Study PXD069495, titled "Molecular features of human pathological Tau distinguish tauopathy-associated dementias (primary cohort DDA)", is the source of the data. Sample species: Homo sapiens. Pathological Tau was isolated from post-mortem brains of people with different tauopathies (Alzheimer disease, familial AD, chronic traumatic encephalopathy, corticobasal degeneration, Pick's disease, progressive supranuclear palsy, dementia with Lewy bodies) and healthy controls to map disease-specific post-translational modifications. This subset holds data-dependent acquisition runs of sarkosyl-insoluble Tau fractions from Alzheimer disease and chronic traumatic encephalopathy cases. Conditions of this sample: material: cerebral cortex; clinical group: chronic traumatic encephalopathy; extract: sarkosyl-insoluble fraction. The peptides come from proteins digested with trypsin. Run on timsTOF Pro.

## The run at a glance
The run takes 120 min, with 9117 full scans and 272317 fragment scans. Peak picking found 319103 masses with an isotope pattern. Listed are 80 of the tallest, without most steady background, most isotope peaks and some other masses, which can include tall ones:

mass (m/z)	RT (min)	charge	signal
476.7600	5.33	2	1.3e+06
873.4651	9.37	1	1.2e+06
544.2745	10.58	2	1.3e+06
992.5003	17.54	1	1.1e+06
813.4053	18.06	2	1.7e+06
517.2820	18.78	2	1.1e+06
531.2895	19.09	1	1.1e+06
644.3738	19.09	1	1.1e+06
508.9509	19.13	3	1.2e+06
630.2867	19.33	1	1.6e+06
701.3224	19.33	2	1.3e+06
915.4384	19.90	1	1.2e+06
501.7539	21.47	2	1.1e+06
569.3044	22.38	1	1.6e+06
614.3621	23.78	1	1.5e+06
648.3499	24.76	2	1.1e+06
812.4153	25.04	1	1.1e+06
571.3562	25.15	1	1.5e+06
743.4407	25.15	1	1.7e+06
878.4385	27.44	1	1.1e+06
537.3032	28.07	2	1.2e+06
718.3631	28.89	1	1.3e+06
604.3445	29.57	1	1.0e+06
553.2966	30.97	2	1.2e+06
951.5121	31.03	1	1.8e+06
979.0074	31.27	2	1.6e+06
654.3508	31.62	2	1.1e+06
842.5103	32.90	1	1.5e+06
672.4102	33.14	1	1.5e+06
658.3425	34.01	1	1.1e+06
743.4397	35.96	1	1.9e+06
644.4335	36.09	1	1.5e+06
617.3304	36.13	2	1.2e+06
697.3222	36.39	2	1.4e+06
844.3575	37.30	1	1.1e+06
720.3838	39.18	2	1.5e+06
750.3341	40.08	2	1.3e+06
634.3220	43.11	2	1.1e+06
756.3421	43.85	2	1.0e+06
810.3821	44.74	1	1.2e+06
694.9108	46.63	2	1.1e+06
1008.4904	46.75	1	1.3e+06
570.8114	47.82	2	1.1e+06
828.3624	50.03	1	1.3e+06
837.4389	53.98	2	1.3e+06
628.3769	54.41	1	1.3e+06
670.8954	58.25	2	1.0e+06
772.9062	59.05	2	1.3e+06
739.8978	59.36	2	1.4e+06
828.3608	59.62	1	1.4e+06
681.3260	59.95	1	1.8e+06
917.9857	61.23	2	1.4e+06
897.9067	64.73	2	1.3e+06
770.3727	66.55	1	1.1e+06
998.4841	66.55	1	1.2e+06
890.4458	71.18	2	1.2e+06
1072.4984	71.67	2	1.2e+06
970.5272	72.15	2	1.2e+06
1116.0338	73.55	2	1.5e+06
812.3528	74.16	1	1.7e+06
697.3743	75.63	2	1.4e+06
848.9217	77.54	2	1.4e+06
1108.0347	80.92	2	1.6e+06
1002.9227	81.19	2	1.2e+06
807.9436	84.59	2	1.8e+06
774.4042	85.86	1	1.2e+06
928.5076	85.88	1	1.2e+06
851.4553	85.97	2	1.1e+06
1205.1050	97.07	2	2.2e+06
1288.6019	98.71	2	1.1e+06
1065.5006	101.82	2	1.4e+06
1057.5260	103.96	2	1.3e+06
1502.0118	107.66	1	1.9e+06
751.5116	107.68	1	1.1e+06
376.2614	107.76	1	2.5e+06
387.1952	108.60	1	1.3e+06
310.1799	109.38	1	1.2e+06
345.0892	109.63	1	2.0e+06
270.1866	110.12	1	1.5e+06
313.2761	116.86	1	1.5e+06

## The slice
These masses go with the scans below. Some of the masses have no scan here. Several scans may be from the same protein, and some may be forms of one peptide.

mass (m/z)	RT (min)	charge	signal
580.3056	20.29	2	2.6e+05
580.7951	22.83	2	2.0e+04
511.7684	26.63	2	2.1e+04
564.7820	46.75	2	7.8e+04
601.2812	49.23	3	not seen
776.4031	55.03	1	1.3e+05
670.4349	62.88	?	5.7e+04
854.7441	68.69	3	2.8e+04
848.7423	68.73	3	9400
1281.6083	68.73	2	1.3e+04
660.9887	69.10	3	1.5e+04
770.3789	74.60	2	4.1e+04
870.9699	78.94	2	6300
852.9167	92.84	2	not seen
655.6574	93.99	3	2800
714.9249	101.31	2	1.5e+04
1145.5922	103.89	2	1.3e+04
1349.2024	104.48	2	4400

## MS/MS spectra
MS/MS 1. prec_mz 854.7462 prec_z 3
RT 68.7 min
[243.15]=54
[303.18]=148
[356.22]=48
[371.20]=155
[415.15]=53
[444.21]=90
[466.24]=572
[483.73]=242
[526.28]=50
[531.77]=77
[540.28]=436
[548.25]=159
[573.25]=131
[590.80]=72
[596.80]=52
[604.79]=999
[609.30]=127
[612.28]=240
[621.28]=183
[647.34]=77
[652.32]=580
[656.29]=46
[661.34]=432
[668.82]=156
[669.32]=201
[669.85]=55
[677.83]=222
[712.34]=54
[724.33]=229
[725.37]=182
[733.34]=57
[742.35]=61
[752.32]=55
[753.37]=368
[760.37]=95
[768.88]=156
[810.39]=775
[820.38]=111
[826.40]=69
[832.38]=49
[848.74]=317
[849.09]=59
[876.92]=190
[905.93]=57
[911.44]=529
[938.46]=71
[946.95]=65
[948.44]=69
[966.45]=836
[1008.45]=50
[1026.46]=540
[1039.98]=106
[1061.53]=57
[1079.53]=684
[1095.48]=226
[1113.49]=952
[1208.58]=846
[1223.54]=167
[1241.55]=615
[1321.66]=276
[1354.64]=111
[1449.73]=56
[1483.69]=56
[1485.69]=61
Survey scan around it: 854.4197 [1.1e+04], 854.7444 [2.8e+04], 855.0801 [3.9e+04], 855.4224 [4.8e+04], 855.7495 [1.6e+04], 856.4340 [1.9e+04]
Identified fragments:
  303.18 y2 +QR
  466.24 y3 +Y
  652.32 y4 +W
  753.37 y5 +T
  810.39 y6 +G
  911.44 y7 +T
  1026.46 y8 +D
  1113.49 y9 +S
  1241.55 y10 +Q
  621.28 y10(2+)
  1354.64 y11 +I
  677.83 y11(2+)
  1483.69 y12 +E
  742.35 y12(2+)
  609.30 b5
  724.33 b6 +D
  966.45 b8 +EL
  483.73 b8(2+)
  1079.53 b9 +I
  540.28 b9(2+)
  1208.58 b10 +E
  604.79 b10(2+)
  1321.66 b11 +I
  661.34 b11(2+)
  1449.73 b12 +Q
  725.37 b12(2+)
  768.88 b13(2+) +S
  826.40 b14(2+) +D
  876.92 b15(2+) +T
  1008.45 y8-H2O
  1095.48 y9-H2O
  548.25 y9-H2O(2+)
  1223.54 y10-H2O
  612.28 y10-H2O(2+)
  668.82 y11-H2O(2+)
  669.32 y11-NH3(2+)
  733.34 y12-H2O(2+)
  948.44 b8-H2O
  1061.53 b9-H2O
  531.77 b9-NH3(2+)
  760.37 b13-NH3(2+)
  946.95 b17-H2O(2+)
  1039.98 b18-H2O(2+)
  938.46 a8
  848.74 p-H2O(3+)
  356.22 int. ELI
  444.21 int. IQSD
Putative peptide: TIHQEDELIEIQSDTGTWYQR (99%)
Source protein: Synaptic vesicle glycoprotein 2A (SV2A, Q7L0J3)

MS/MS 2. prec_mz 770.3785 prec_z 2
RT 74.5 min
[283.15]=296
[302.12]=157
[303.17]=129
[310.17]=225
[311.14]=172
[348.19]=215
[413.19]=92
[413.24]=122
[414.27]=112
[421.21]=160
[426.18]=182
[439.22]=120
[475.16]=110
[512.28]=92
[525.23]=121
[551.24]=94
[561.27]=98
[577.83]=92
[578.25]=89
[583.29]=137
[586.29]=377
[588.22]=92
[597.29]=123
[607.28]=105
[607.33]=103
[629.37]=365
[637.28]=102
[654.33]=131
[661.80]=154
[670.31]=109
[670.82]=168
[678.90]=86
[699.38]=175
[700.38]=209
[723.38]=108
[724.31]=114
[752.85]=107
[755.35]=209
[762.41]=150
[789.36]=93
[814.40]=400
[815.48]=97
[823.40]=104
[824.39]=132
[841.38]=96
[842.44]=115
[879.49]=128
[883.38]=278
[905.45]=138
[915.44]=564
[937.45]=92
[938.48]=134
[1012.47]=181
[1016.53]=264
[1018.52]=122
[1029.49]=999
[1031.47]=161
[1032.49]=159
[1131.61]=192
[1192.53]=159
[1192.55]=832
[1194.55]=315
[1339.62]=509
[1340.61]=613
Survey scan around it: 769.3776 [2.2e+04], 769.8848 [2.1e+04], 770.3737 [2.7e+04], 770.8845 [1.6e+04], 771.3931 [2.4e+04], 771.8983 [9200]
Identified fragments:
  310.17 y2 +YK
  439.22 y3 +E
  586.29 y4 +F
  699.38 y5 +L
  814.40 y6 +D
  915.44 y7 +T
  1029.49 y8 +N
  1192.55 y9 +Y
  1339.62 y10 +F
  670.31 y10(2+)
  348.19 b3 +TVF
  841.38 b7
  421.21 y3-H2O
  1012.47 y8-NH3
  661.80 y10-NH3(2+)
  607.28 b5-H2O
  670.82 y10(2+) M+1
  1340.61 y10 M+1
Putative peptide: TVFYNTDLFEYK (99%)
Source protein: Synaptic vesicle glycoprotein 2A (SV2A, Q7L0J3)

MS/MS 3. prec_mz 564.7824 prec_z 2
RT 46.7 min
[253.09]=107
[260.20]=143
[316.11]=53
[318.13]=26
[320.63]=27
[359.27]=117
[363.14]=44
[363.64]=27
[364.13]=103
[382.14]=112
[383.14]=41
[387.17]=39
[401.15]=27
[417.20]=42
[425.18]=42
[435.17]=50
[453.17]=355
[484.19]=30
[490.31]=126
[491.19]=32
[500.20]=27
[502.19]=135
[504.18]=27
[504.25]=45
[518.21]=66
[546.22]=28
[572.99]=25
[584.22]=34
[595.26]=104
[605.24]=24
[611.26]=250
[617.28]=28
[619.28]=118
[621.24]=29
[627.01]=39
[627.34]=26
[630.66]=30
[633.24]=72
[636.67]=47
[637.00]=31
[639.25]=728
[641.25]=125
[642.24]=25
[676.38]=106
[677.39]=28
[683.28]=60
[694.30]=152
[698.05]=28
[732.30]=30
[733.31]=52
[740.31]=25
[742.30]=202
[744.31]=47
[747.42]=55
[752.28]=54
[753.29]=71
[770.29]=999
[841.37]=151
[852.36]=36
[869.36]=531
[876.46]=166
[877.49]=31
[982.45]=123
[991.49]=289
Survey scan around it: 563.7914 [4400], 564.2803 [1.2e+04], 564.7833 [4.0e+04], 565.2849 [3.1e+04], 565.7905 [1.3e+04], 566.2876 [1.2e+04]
Identified fragments:
  260.20 y2 +LK
  359.27 y3 +V
  490.31 y4 +M
  676.38 y5 +W
  747.42 y6 +A
  876.46 y7 +E
  991.49 y8 +D
  253.09 b2 +HD
  382.14 b3 +E
  453.17 b4 +A
  639.25 b5 +W
  770.29 b6 +M
  869.36 b7 +V
  982.45 b8 +L
  364.13 b3-H2O
  435.17 b4-H2O
  621.24 b5-H2O
  752.28 b6-H2O
  611.26 a5
  742.30 a6
  841.37 a7
  316.11 int. DEA
  318.13 int. WM
  417.20 int. WMV
  502.19 int. DEAW
  518.21 int. EAWM
Putative peptide: HDEAWMVLK (99%)
Source protein: Synaptic vesicle glycoprotein 2A (SV2A, Q7L0J3)

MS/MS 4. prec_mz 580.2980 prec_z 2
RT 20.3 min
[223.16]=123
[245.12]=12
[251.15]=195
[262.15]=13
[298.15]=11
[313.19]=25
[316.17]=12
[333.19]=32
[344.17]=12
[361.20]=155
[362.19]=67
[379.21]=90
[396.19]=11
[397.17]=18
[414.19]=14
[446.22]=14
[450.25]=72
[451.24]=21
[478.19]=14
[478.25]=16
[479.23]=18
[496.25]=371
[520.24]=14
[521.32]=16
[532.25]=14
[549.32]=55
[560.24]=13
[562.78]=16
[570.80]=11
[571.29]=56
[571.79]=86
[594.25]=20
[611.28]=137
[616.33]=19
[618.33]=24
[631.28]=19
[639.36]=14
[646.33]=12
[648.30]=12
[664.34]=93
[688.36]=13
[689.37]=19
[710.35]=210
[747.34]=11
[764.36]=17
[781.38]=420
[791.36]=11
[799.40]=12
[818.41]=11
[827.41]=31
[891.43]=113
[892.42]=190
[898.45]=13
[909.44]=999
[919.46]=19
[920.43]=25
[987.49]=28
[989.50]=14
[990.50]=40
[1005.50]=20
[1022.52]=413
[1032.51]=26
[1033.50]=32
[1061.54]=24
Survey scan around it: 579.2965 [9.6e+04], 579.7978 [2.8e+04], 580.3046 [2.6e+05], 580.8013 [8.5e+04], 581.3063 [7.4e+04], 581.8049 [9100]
Identified fragments:
  262.15 y2 +SR
  333.19 y3 +A
  496.25 y4 +Y
  611.28 y5 +D
  710.35 y6 +V
  781.38 y7 +A
  909.44 y8 +Q
  1022.52 y9 +L
  251.15 b2 +HL
  379.21 b3 +Q
  450.25 b4 +A
  549.32 b5 +V
  664.34 b6 +D
  827.41 b7 +Y
  898.45 b8 +A
  245.12 y2-NH3
  316.17 y3-NH3
  478.25 y4-H2O
  479.23 y4-NH3
  594.25 y5-NH3
  764.36 y7-NH3
  891.43 y8-H2O
  892.42 y8-NH3
  446.22 y8-H2O(2+)
  1005.50 y9-NH3
  361.20 b3-H2O
  646.33 b6-H2O
  223.16 a2
  521.32 a5
  571.29 p-H2O(2+)
  571.79 p-NH3(2+)
  313.19 int. LQA
Putative peptide: HLQAVDYASR (99%)
Source protein: Synaptic vesicle glycoprotein 2A (SV2A, Q7L0J3)

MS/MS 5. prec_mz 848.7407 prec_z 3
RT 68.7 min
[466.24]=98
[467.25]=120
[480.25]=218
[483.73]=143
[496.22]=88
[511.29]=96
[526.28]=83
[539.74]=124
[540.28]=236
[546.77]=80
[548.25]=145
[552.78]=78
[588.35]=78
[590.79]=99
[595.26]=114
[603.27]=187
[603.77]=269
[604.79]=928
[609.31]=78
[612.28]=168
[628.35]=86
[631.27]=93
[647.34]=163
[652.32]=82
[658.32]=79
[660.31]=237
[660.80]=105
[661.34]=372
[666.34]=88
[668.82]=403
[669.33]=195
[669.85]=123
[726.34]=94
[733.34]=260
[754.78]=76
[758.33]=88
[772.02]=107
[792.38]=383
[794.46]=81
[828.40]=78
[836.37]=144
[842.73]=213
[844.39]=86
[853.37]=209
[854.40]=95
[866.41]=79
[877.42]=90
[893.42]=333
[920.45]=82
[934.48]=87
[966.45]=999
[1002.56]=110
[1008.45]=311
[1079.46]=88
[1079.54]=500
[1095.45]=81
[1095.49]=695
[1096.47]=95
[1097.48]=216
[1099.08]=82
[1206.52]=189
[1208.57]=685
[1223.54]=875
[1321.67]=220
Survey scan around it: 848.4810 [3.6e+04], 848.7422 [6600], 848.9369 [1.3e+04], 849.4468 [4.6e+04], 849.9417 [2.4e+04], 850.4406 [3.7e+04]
Against scan 1, this peptide measures about 18.02 Da lighter. Recurring here: scan 1's b9, b9(2+), b10, b10(2+), b11, b11(2+), y3 and y4. Shifted by that mass: that scan's y6 to 792.38, y7 to 893.42, y8 to 1008.45, y9 to 1095.49, y10 to 1223.54.
Identified fragments:
  466.24 y3 +YQR
  652.32 y4 +W
  792.38 y6 +GT[Dehydrated]
  893.42 y7 +T
  1008.45 y8 +D
  1095.49 y9 +S
  548.25 y9(2+)
  1223.54 y10 +Q
  612.28 y10(2+)
  668.82 y11(2+) +I
  733.34 y12(2+) +E
  480.25 b4
  609.31 b5 +E
  853.37 b7 +DE
  966.45 b8 +L
  483.73 b8(2+)
  1079.54 b9 +I
  540.28 b9(2+)
  1208.57 b10 +E
  604.79 b10(2+)
  1321.67 b11 +I
  661.34 b11(2+)
  496.22 y8-NH3(2+)
  1206.52 y10-NH3
  603.27 y10-H2O(2+)
  603.77 y10-NH3(2+)
  660.31 y11-NH3(2+)
  842.73 p-H2O(3+)
Putative peptide: TIHQEDELIEIQSDTGT[Dehydrated]WYQR (85%)
Source protein: Synaptic vesicle glycoprotein 2A (SV2A, Q7L0J3)

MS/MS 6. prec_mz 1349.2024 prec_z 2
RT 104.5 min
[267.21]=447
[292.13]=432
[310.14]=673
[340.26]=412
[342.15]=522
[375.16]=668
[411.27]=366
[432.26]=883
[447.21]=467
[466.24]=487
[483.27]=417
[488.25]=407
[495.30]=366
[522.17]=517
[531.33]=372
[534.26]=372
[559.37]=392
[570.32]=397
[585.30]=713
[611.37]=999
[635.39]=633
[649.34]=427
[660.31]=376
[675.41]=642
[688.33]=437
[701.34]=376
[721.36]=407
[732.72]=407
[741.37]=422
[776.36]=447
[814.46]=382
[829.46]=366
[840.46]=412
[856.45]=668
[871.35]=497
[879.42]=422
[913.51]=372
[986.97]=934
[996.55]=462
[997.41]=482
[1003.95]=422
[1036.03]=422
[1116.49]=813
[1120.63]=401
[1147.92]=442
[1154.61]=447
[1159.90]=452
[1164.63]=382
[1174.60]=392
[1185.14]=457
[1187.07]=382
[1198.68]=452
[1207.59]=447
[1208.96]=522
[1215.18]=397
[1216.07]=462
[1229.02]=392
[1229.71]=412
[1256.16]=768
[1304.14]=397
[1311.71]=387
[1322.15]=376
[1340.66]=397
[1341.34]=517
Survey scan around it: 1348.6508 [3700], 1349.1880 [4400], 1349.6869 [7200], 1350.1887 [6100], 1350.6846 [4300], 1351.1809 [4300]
Identified fragments:
  488.25 y4
  585.30 y5 +P
  1340.66 p-NH3(2+)
Putative peptide: VFVLVC[Trioxidation]AFPSVFAIGALTTQPESPR (25%); else AYGILMATTSRDSADTLRLELDAGR at M+1 (10%)
Source protein: Synaptic vesicle glycoprotein 2A (SV2A, Q7L0J3), if the peptide is right

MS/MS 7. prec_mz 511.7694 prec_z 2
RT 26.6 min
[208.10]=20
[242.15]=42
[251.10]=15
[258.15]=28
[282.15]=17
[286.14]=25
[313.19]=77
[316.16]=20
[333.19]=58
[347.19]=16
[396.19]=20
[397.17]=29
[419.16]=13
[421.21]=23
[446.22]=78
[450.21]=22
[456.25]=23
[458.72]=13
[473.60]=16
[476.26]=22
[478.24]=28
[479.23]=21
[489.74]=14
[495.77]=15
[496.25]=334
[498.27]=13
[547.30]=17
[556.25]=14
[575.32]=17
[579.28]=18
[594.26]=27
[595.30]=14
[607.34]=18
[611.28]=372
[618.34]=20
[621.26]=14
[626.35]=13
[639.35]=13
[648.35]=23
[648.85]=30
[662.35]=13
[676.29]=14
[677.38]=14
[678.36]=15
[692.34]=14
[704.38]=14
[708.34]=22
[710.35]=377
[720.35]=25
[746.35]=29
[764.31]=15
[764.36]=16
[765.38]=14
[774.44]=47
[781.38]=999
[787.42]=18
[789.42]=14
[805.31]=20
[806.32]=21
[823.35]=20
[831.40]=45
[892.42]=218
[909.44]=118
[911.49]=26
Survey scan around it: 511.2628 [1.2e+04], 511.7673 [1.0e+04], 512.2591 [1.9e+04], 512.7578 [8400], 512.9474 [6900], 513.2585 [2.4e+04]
Compared with scan 4, the neutral mass is about 137.06 Da lighter. Shared peaks include scan 4's y3, y4, y5, y6, y7 and y8. Moved by the same mass: that scan's b3 to 242.15 (b2 here), b4 to 313.19 (b3 here).
Identified fragments:
  333.19 y3 +ASR
  496.25 y4 +Y
  611.28 y5 +D
  710.35 y6 +V
  781.38 y7 +A
  909.44 y8 +Q
  242.15 b2 +LQ
  313.19 b3 +A
  316.16 y3-NH3
  478.24 y4-H2O
  479.23 y4-NH3
  594.26 y5-NH3
  692.34 y6-H2O
  764.36 y7-NH3
  892.42 y8-NH3
  446.22 y8-H2O(2+)
  831.40 b8-NH3
  286.14 int. AVD
Putative peptide: LQAVDYASR (99%)
Source protein: Synaptic vesicle glycoprotein 2A (SV2A, Q7L0J3)

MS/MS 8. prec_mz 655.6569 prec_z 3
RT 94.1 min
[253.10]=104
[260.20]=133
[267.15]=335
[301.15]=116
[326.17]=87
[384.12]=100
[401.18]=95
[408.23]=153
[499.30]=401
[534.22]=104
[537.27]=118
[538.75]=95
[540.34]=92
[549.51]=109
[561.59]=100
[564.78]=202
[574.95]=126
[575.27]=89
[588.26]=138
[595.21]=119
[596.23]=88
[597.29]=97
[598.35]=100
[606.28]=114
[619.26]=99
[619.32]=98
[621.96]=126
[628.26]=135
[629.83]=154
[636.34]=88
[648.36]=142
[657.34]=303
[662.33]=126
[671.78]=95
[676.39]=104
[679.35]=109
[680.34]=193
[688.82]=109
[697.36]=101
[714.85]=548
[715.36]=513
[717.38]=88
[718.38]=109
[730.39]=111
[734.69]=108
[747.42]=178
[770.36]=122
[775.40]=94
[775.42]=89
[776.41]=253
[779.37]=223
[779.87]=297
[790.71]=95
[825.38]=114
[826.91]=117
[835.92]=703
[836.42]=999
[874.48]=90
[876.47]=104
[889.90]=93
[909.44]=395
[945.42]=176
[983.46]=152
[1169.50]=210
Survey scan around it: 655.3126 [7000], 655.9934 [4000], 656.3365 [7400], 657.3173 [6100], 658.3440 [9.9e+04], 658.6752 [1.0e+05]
Compared with scan 3, the neutral mass is about 836.40 Da heavier. Shared peaks include scan 3's y2, y5, y6 and y7.
Identified fragments:
  260.20 y2 +LK
  676.39 y5 +WMV
  747.42 y6 +A
  876.47 y7 +E
  564.78 y9(2+) +HD
  657.34 y11(2+) +GK
  714.85 y12(2+) +N[Deamidated]
  779.37 y13(2+) +E
  835.92 y14(2+) +L
  909.44 y15(2+) +F
  408.23 b3 +FFL
  537.27 b4 +E
  730.39 y6-NH3
  770.36 y13-H2O(2+)
  826.91 y14-H2O(2+)
  267.15 a2
  301.15 int. N[Deamidated]GK
  779.87 y13(2+) M+1
  836.42 y14(2+) M+1
Putative peptide: FFLEN[Deamidated]GKHDEAWMVLK (99%)
Source protein: Synaptic vesicle glycoprotein 2A (SV2A, Q7L0J3)

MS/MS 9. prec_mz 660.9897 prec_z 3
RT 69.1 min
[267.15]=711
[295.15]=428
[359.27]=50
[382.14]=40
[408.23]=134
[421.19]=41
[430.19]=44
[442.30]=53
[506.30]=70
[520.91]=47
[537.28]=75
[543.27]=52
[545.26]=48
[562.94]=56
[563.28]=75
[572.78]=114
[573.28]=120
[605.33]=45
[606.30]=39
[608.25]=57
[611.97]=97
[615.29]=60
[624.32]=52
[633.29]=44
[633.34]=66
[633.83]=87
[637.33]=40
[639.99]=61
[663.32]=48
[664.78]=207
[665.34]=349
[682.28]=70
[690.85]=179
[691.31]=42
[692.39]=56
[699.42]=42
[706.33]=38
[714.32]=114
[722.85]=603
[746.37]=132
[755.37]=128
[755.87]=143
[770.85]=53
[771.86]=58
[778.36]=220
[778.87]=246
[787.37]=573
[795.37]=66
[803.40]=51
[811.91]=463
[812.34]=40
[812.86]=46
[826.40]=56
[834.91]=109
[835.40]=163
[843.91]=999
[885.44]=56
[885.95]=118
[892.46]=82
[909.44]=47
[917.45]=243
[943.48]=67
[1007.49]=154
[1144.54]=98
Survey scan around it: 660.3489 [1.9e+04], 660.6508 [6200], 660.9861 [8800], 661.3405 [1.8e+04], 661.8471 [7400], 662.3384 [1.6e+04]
Against scan 8, the neutral mass is about 16.00 Da heavier. Shared peaks include that scan's b3 and b4. Shifted by that mass, divided by the ion's charge: scan 8's y5 to 692.39, y7 to 892.46, y9(2+) to 572.78, y11(2+) to 665.34, y12(2+) to 722.85.
Identified fragments:
  359.27 y3 +VLK
  506.30 y4 +M[Oxidation]
  692.39 y5 +W
  892.46 y7 +EA
  1007.49 y8 +D
  1144.54 y9 +H
  572.78 y9(2+)
  665.34 y11(2+) +GK
  722.85 y12(2+) +N[Deamidated]
  787.37 y13(2+) +E
  843.91 y14(2+) +L
  562.94 y14(3+)
  917.45 y15(2+) +F
  611.97 y15(3+)
  295.15 b2 +FF
  408.23 b3 +L
  537.28 b4 +E
  545.26 b9(2+)
  442.30 y4-CH4SO
  699.42 y6-CH4SO
  943.48 y8-CH4SO
  633.34 y11-CH4SO(2+)
  690.85 y12-CH4SO(2+)
  755.37 y13-CH4SO(2+)
  778.36 y13-H2O(2+)
  778.87 y13-NH3(2+)
  811.91 y14-CH4SO(2+)
  834.91 y14-H2O(2+)
  835.40 y14-NH3(2+)
  691.31 b6-H2O
  267.15 a2
  430.19 int. EN[Deamidated]GK
  563.28 y14(3+) M+1
  573.28 y9(2+) M+1
  633.83 y11-CH4SO(2+) M+1
  755.87 y13-CH4SO(2+) M+1
Putative peptide: FFLEN[Deamidated]GKHDEAWM[Oxidation]VLK (98%)
Source protein: Synaptic vesicle glycoprotein 2A (SV2A, Q7L0J3)

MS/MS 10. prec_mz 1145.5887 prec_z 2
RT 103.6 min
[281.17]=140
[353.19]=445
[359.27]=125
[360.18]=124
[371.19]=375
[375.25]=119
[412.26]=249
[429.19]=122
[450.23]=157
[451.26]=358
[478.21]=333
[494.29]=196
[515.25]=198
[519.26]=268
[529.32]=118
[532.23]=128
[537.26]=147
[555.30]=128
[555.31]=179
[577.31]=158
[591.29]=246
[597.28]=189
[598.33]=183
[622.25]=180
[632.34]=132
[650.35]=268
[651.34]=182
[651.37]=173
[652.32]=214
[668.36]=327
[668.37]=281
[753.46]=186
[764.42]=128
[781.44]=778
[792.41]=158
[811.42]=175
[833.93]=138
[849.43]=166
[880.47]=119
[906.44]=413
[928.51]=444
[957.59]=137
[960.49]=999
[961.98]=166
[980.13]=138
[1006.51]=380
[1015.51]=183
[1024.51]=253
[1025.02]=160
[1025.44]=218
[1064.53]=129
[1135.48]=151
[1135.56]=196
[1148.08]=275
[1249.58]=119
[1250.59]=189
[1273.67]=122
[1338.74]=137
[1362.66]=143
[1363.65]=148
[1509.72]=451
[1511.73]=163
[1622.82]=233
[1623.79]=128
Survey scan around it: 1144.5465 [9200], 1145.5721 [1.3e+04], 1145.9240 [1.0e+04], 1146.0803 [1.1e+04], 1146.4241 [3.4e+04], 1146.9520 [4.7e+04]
Identified fragments:
  478.21 y3 +C[Propionamide]ER
  591.29 y4 +L
  906.44 y7 +DSL
  1249.58 y10 +DEV
  1362.66 y11 +I
  1509.72 y12 +F
  1622.82 y13 +I
  960.49 y16(2+) +PSI
  1024.51 y17(2+) +Q
  371.19 b3 +ELQ
  668.36 b6 +PSI
  781.44 b7 +I
  928.51 b8 +F
  1015.51 y17-H2O(2+)
  353.19 b3-H2O
  450.23 b4-H2O
  537.26 b5-H2O
  650.35 b6-H2O
  651.34 b6-NH3
  764.42 b7-NH3
Putative peptide: ELQPSIIFIDEVDSLLC[Propionamide]ER (99%)
Source protein: Spastin (SPAST, Q9UBP0)

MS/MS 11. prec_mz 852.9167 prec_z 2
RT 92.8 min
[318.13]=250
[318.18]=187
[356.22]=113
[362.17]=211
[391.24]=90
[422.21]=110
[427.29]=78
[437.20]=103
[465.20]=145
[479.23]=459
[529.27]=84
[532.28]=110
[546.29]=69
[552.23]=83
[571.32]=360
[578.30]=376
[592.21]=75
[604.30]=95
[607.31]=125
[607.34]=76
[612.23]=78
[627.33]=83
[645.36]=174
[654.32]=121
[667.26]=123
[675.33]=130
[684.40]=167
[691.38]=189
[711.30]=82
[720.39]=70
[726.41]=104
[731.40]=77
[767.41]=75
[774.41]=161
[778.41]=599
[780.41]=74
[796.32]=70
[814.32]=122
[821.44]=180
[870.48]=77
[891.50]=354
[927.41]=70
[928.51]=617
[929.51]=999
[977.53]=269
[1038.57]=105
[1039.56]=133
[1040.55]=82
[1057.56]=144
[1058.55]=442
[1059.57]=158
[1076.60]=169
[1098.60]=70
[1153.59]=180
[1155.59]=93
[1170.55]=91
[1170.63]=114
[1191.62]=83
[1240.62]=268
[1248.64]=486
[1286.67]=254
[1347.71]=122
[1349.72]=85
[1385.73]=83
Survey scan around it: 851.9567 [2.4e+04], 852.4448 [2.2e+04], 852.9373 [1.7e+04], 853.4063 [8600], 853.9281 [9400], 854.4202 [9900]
Identified fragments:
  422.21 y3 +C[Propionamide]TK
  479.23 y4 +G
  578.30 y5 +V
  691.38 y6 +I
  778.41 y7 +S
  891.50 y8 +L
  1038.57 y9 +F
  1153.59 y10 +D
  1240.62 y11 +S
  318.13 b3 +TTD
  465.20 b4 +F
  552.23 b5 +S
  667.26 b6 +D
  814.32 b7 +F
  927.41 b8 +L
  796.32 b7-H2O
  437.20 a4
  1039.56 y9 M+1
Putative peptide: TTDFSDFLSIVGC[Propionamide]TK (99%)
Source protein: Cysteine and histidine-rich domain-containing protein 1 (CHORDC1, Q9UHD1)
Probably mixed in: EILVGDVGVTITDPFK (2+), giving b3 356.22, y3 391.24, y5 607.31, b6 627.33, y6 720.39, b7 726.41, y7 821.44, y9 977.53, y10 1076.60, y11 1191.62, y12 1248.64, y13 1347.71

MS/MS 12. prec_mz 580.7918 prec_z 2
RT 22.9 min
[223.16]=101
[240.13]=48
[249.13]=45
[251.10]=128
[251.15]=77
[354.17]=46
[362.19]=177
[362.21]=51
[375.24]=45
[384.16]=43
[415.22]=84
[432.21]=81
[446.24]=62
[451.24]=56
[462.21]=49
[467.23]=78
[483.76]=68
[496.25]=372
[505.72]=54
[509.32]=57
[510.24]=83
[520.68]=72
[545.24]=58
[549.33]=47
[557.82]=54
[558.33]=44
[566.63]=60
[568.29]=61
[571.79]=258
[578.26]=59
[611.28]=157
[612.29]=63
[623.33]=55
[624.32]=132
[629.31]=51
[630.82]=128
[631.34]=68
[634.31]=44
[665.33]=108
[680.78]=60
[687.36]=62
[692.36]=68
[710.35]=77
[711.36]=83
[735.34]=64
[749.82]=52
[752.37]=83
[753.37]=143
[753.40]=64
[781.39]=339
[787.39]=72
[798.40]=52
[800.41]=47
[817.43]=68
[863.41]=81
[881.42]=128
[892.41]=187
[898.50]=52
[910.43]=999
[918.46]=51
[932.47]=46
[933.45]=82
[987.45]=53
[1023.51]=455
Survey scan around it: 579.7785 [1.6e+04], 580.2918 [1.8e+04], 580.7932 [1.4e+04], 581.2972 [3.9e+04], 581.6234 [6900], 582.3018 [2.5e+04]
Relative to scan 4, the neutral mass is about 0.99 Da heavier. Recurring here: scan 4's b2, y4, y5, y6 and y7. Moved by the same mass: scan 4's b4 to 451.24, b6 to 665.33, y8 to 910.43, y9 to 1023.51.
Identified fragments:
  496.25 y4
  611.28 y5 +D
  710.35 y6 +V
  781.39 y7 +A
  910.43 y8 +Q[Deamidated]
  1023.51 y9 +L
  251.15 b2 +HL
  451.24 b4 +Q[Deamidated]A
  665.33 b6 +VD
  892.41 y8-H2O
  362.19 b3-H2O
  881.42 b8-H2O
  223.16 a2
  571.79 p-H2O(2+)
Putative peptide: HLQ[Deamidated]AVDYASR (99%)
Source protein: Synaptic vesicle glycoprotein 2A (SV2A, Q7L0J3)

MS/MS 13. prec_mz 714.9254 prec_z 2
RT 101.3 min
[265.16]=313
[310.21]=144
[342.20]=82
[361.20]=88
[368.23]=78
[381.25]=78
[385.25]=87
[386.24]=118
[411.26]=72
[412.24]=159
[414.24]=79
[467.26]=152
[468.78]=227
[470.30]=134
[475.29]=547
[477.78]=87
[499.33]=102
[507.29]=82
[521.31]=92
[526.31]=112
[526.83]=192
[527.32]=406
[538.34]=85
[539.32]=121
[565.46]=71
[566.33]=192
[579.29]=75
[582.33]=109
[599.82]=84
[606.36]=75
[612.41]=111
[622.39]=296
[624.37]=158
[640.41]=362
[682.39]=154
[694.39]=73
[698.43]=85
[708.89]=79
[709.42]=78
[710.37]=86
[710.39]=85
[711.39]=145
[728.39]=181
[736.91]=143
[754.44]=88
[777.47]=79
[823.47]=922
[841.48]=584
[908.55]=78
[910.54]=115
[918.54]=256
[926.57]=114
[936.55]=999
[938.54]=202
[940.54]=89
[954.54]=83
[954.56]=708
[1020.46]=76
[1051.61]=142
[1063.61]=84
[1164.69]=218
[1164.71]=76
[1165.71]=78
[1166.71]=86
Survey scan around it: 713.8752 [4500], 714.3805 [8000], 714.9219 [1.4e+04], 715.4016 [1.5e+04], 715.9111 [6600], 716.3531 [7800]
Identified fragments:
  265.16 y2 +VF
  475.29 y4 +PI
  470.30 b5
  527.32 b6 +G
  640.41 b7 +I
  754.44 b9 +GG
  841.48 b10 +S
  954.56 b11 +I
  1051.61 b12 +P
  1164.69 b13 +I
  622.39 b7-H2O
  823.47 b10-H2O
  936.55 b11-H2O
  499.33 a6
  612.41 a7
  926.57 a11
  310.21 int. PIV
  411.26 int. SIPI
Putative peptide: LLSGVGIGGSIPIVF (99%)
Source protein: Synaptic vesicle glycoprotein 2A (SV2A, Q7L0J3)

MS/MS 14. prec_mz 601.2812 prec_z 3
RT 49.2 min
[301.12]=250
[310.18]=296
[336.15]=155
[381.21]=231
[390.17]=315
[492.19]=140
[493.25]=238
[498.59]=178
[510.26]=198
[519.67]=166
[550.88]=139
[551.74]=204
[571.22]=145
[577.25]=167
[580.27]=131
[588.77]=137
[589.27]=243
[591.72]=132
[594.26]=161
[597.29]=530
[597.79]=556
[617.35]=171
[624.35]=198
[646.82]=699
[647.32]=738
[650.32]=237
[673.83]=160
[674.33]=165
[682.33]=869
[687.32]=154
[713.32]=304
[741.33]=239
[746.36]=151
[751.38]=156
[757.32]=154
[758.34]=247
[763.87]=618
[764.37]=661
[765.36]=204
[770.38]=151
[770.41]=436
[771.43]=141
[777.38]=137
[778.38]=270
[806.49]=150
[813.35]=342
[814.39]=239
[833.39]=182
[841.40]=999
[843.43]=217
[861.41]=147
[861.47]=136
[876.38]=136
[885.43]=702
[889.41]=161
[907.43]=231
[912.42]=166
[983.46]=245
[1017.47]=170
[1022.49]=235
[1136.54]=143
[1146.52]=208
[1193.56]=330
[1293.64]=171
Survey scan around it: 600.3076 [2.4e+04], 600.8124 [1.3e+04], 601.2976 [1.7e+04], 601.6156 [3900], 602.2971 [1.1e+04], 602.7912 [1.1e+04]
Identified fragments:
  381.21 y3 +AYK
  510.26 y4 +E
  770.41 y6 +FI
  885.43 y7 +D
  1022.49 y8 +H
  1136.54 y9 +N
  1193.56 y10 +G
  597.29 y10(2+)
  646.82 y11(2+) +V
  682.33 y12(2+) +A
  763.87 y13(2+) +Y
  814.39 y14(2+) +T
  588.77 y10-NH3(2+)
  673.83 y12-NH3(2+)
  492.19 b4-H2O
  597.79 y10(2+) M+1
  647.32 y11(2+) M+1
  674.33 y12-NH3(2+) M+1
  764.37 y13(2+) M+1
Putative peptide: C[Propionamide]TYAVGNHDFIEAYK (99%)
Source protein: PCI domain-containing protein 2 (PCID2, Q5JVF3)

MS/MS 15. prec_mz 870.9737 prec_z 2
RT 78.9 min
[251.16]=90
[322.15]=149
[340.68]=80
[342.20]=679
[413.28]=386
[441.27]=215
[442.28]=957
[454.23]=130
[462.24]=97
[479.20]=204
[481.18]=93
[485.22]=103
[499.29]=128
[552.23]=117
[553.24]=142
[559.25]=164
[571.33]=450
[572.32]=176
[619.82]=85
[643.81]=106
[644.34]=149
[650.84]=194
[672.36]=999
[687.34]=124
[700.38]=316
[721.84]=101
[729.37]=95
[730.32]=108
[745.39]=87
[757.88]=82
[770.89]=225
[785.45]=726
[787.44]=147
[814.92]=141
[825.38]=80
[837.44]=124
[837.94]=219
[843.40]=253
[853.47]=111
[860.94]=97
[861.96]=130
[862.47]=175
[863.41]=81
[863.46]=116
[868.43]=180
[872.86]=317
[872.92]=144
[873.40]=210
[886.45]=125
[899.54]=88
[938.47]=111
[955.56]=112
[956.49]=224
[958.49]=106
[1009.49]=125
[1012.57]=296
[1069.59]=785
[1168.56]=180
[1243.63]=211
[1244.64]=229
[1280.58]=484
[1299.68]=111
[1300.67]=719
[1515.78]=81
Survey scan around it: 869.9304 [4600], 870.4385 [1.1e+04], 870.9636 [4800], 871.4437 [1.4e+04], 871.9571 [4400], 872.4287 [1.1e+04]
Identified fragments:
  442.28 y4
  571.33 y5 +E
  672.36 y6 +T
  785.45 y7 +L
  955.56 y9 +GL
  1012.57 y10 +G
  1243.63 y12 +C[Propionamide]G
  1300.67 y13 +G
  650.84 y13(2+)
  700.38 y14(2+) +V
  757.88 y15(2+) +D
  342.20 b3 +ILD
  441.27 b4 +V
  729.37 b7 +GC[Propionamide]G
  843.40 b9 +GG
  956.49 b10 +L
  1069.59 b11 +L
  1299.68 b13 +TE
  825.38 b9-H2O
  938.47 b10-H2O
  413.28 a4
  861.96 p-H2O(2+)
  862.47 p-NH3(2+)
  1244.64 y12 M+1
Putative peptide: ILDVGC[Propionamide]GGGLLTEPLGR (99%)
Source protein: Ubiquinone biosynthesis O-methyltransferase, mitochondrial (COQ3, Q9NZJ6)

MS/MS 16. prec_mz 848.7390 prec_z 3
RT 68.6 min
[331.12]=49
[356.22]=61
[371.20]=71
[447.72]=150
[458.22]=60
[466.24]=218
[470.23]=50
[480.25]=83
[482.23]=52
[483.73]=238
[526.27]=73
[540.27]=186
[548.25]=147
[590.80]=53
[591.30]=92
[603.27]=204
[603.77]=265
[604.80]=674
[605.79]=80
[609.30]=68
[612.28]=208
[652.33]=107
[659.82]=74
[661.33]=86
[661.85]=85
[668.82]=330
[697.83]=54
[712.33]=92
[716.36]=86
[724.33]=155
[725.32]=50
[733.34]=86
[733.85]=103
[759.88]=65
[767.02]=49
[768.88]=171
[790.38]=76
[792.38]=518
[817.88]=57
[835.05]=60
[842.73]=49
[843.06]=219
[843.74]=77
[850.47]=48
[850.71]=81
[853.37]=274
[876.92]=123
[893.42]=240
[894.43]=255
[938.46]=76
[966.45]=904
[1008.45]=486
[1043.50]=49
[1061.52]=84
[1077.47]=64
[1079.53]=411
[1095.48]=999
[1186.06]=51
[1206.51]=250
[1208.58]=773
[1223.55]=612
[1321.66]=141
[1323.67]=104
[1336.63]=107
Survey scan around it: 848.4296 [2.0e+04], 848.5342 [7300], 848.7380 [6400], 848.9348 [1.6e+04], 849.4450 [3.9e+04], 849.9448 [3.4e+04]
The same precursor as scan 5 and at about the same time. Recurring here: that scan's y7, y8, y9, y9(2+), y10, y10(2+), y11(2+) and y12(2+).
Identified fragments:
  466.24 y3 +YQR
  652.33 y4 +W
  792.38 y6 +GT[Dehydrated]
  893.42 y7 +T
  1008.45 y8 +D
  1095.48 y9 +S
  548.25 y9(2+)
  1223.55 y10 +Q
  612.28 y10(2+)
  1336.63 y11 +I
  668.82 y11(2+)
  733.34 y12(2+) +E
  480.25 b4
  609.30 b5 +E
  724.33 b6 +D
  853.37 b7 +E
  966.45 b8 +L
  483.73 b8(2+)
  1079.53 b9 +I
  540.27 b9(2+)
  1208.58 b10 +E
  604.80 b10(2+)
  1321.66 b11 +I
  661.33 b11(2+)
  768.88 b13(2+) +QS
  876.92 b15(2+) +DT
  1077.47 y9-H2O
  1206.51 y10-NH3
  603.27 y10-H2O(2+)
  603.77 y10-NH3(2+)
  659.82 y11-H2O(2+)
  1061.52 b9-H2O
  716.36 b12-H2O(2+)
  759.88 b13-H2O(2+)
  817.88 b14-NH3(2+)
  938.46 a8
  842.73 p-H2O(3+)
  843.06 p-NH3(3+)
  331.12 int. QSD
  356.22 int. ELI
  458.22 int. EIQS
  733.85 y12(2+) M+1
  894.43 y7 M+1
Putative peptide: TIHQEDELIEIQSDTGT[Dehydrated]WYQR (85%)
Source protein: Synaptic vesicle glycoprotein 2A (SV2A, Q7L0J3)

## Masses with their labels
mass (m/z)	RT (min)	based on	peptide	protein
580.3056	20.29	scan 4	HLQAVDYASR	SV2A
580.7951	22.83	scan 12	HLQ[Deamidated]AVDYASR	SV2A
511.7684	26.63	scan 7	LQAVDYASR	SV2A
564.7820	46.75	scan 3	HDEAWMVLK	SV2A
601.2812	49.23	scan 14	C[Propionamide]TYAVGNHDFIEAYK	PCID2
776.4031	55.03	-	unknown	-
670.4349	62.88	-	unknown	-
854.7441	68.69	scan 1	TIHQEDELIEIQSDTGTWYQR	SV2A
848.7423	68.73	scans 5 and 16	TIHQEDELIEIQSDTGT[Dehydrated]WYQR	SV2A
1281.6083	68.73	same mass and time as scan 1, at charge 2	TIHQEDELIEIQSDTGTWYQR	SV2A
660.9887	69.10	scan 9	FFLEN[Deamidated]GKHDEAWM[Oxidation]VLK	SV2A
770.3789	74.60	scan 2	TVFYNTDLFEYK	SV2A
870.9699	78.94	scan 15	ILDVGC[Propionamide]GGGLLTEPLGR	COQ3
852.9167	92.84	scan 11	TTDFSDFLSIVGC[Propionamide]TK	CHORDC1
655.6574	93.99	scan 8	FFLEN[Deamidated]GKHDEAWMVLK	SV2A
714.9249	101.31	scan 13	LLSGVGIGGSIPIVF	SV2A
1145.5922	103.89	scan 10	ELQPSIIFIDEVDSLLC[Propionamide]ER	SPAST
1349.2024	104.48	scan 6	VFVLVC[Trioxidation]AFPSVFAIGALTTQPESPR (only a guess)	SV2A, if the peptide is right

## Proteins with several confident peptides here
- Scans 1, 2, 3, 4, 5, 7, 8, 9, 12, 13 and 16: 7 peptides of Synaptic vesicle glycoprotein 2A (SV2A, Q7L0J3). These scans cover residues 263-277, 360-375, 399-419, 474-483 and 554-565 of its 742 residues. Scan 6 may belong here too.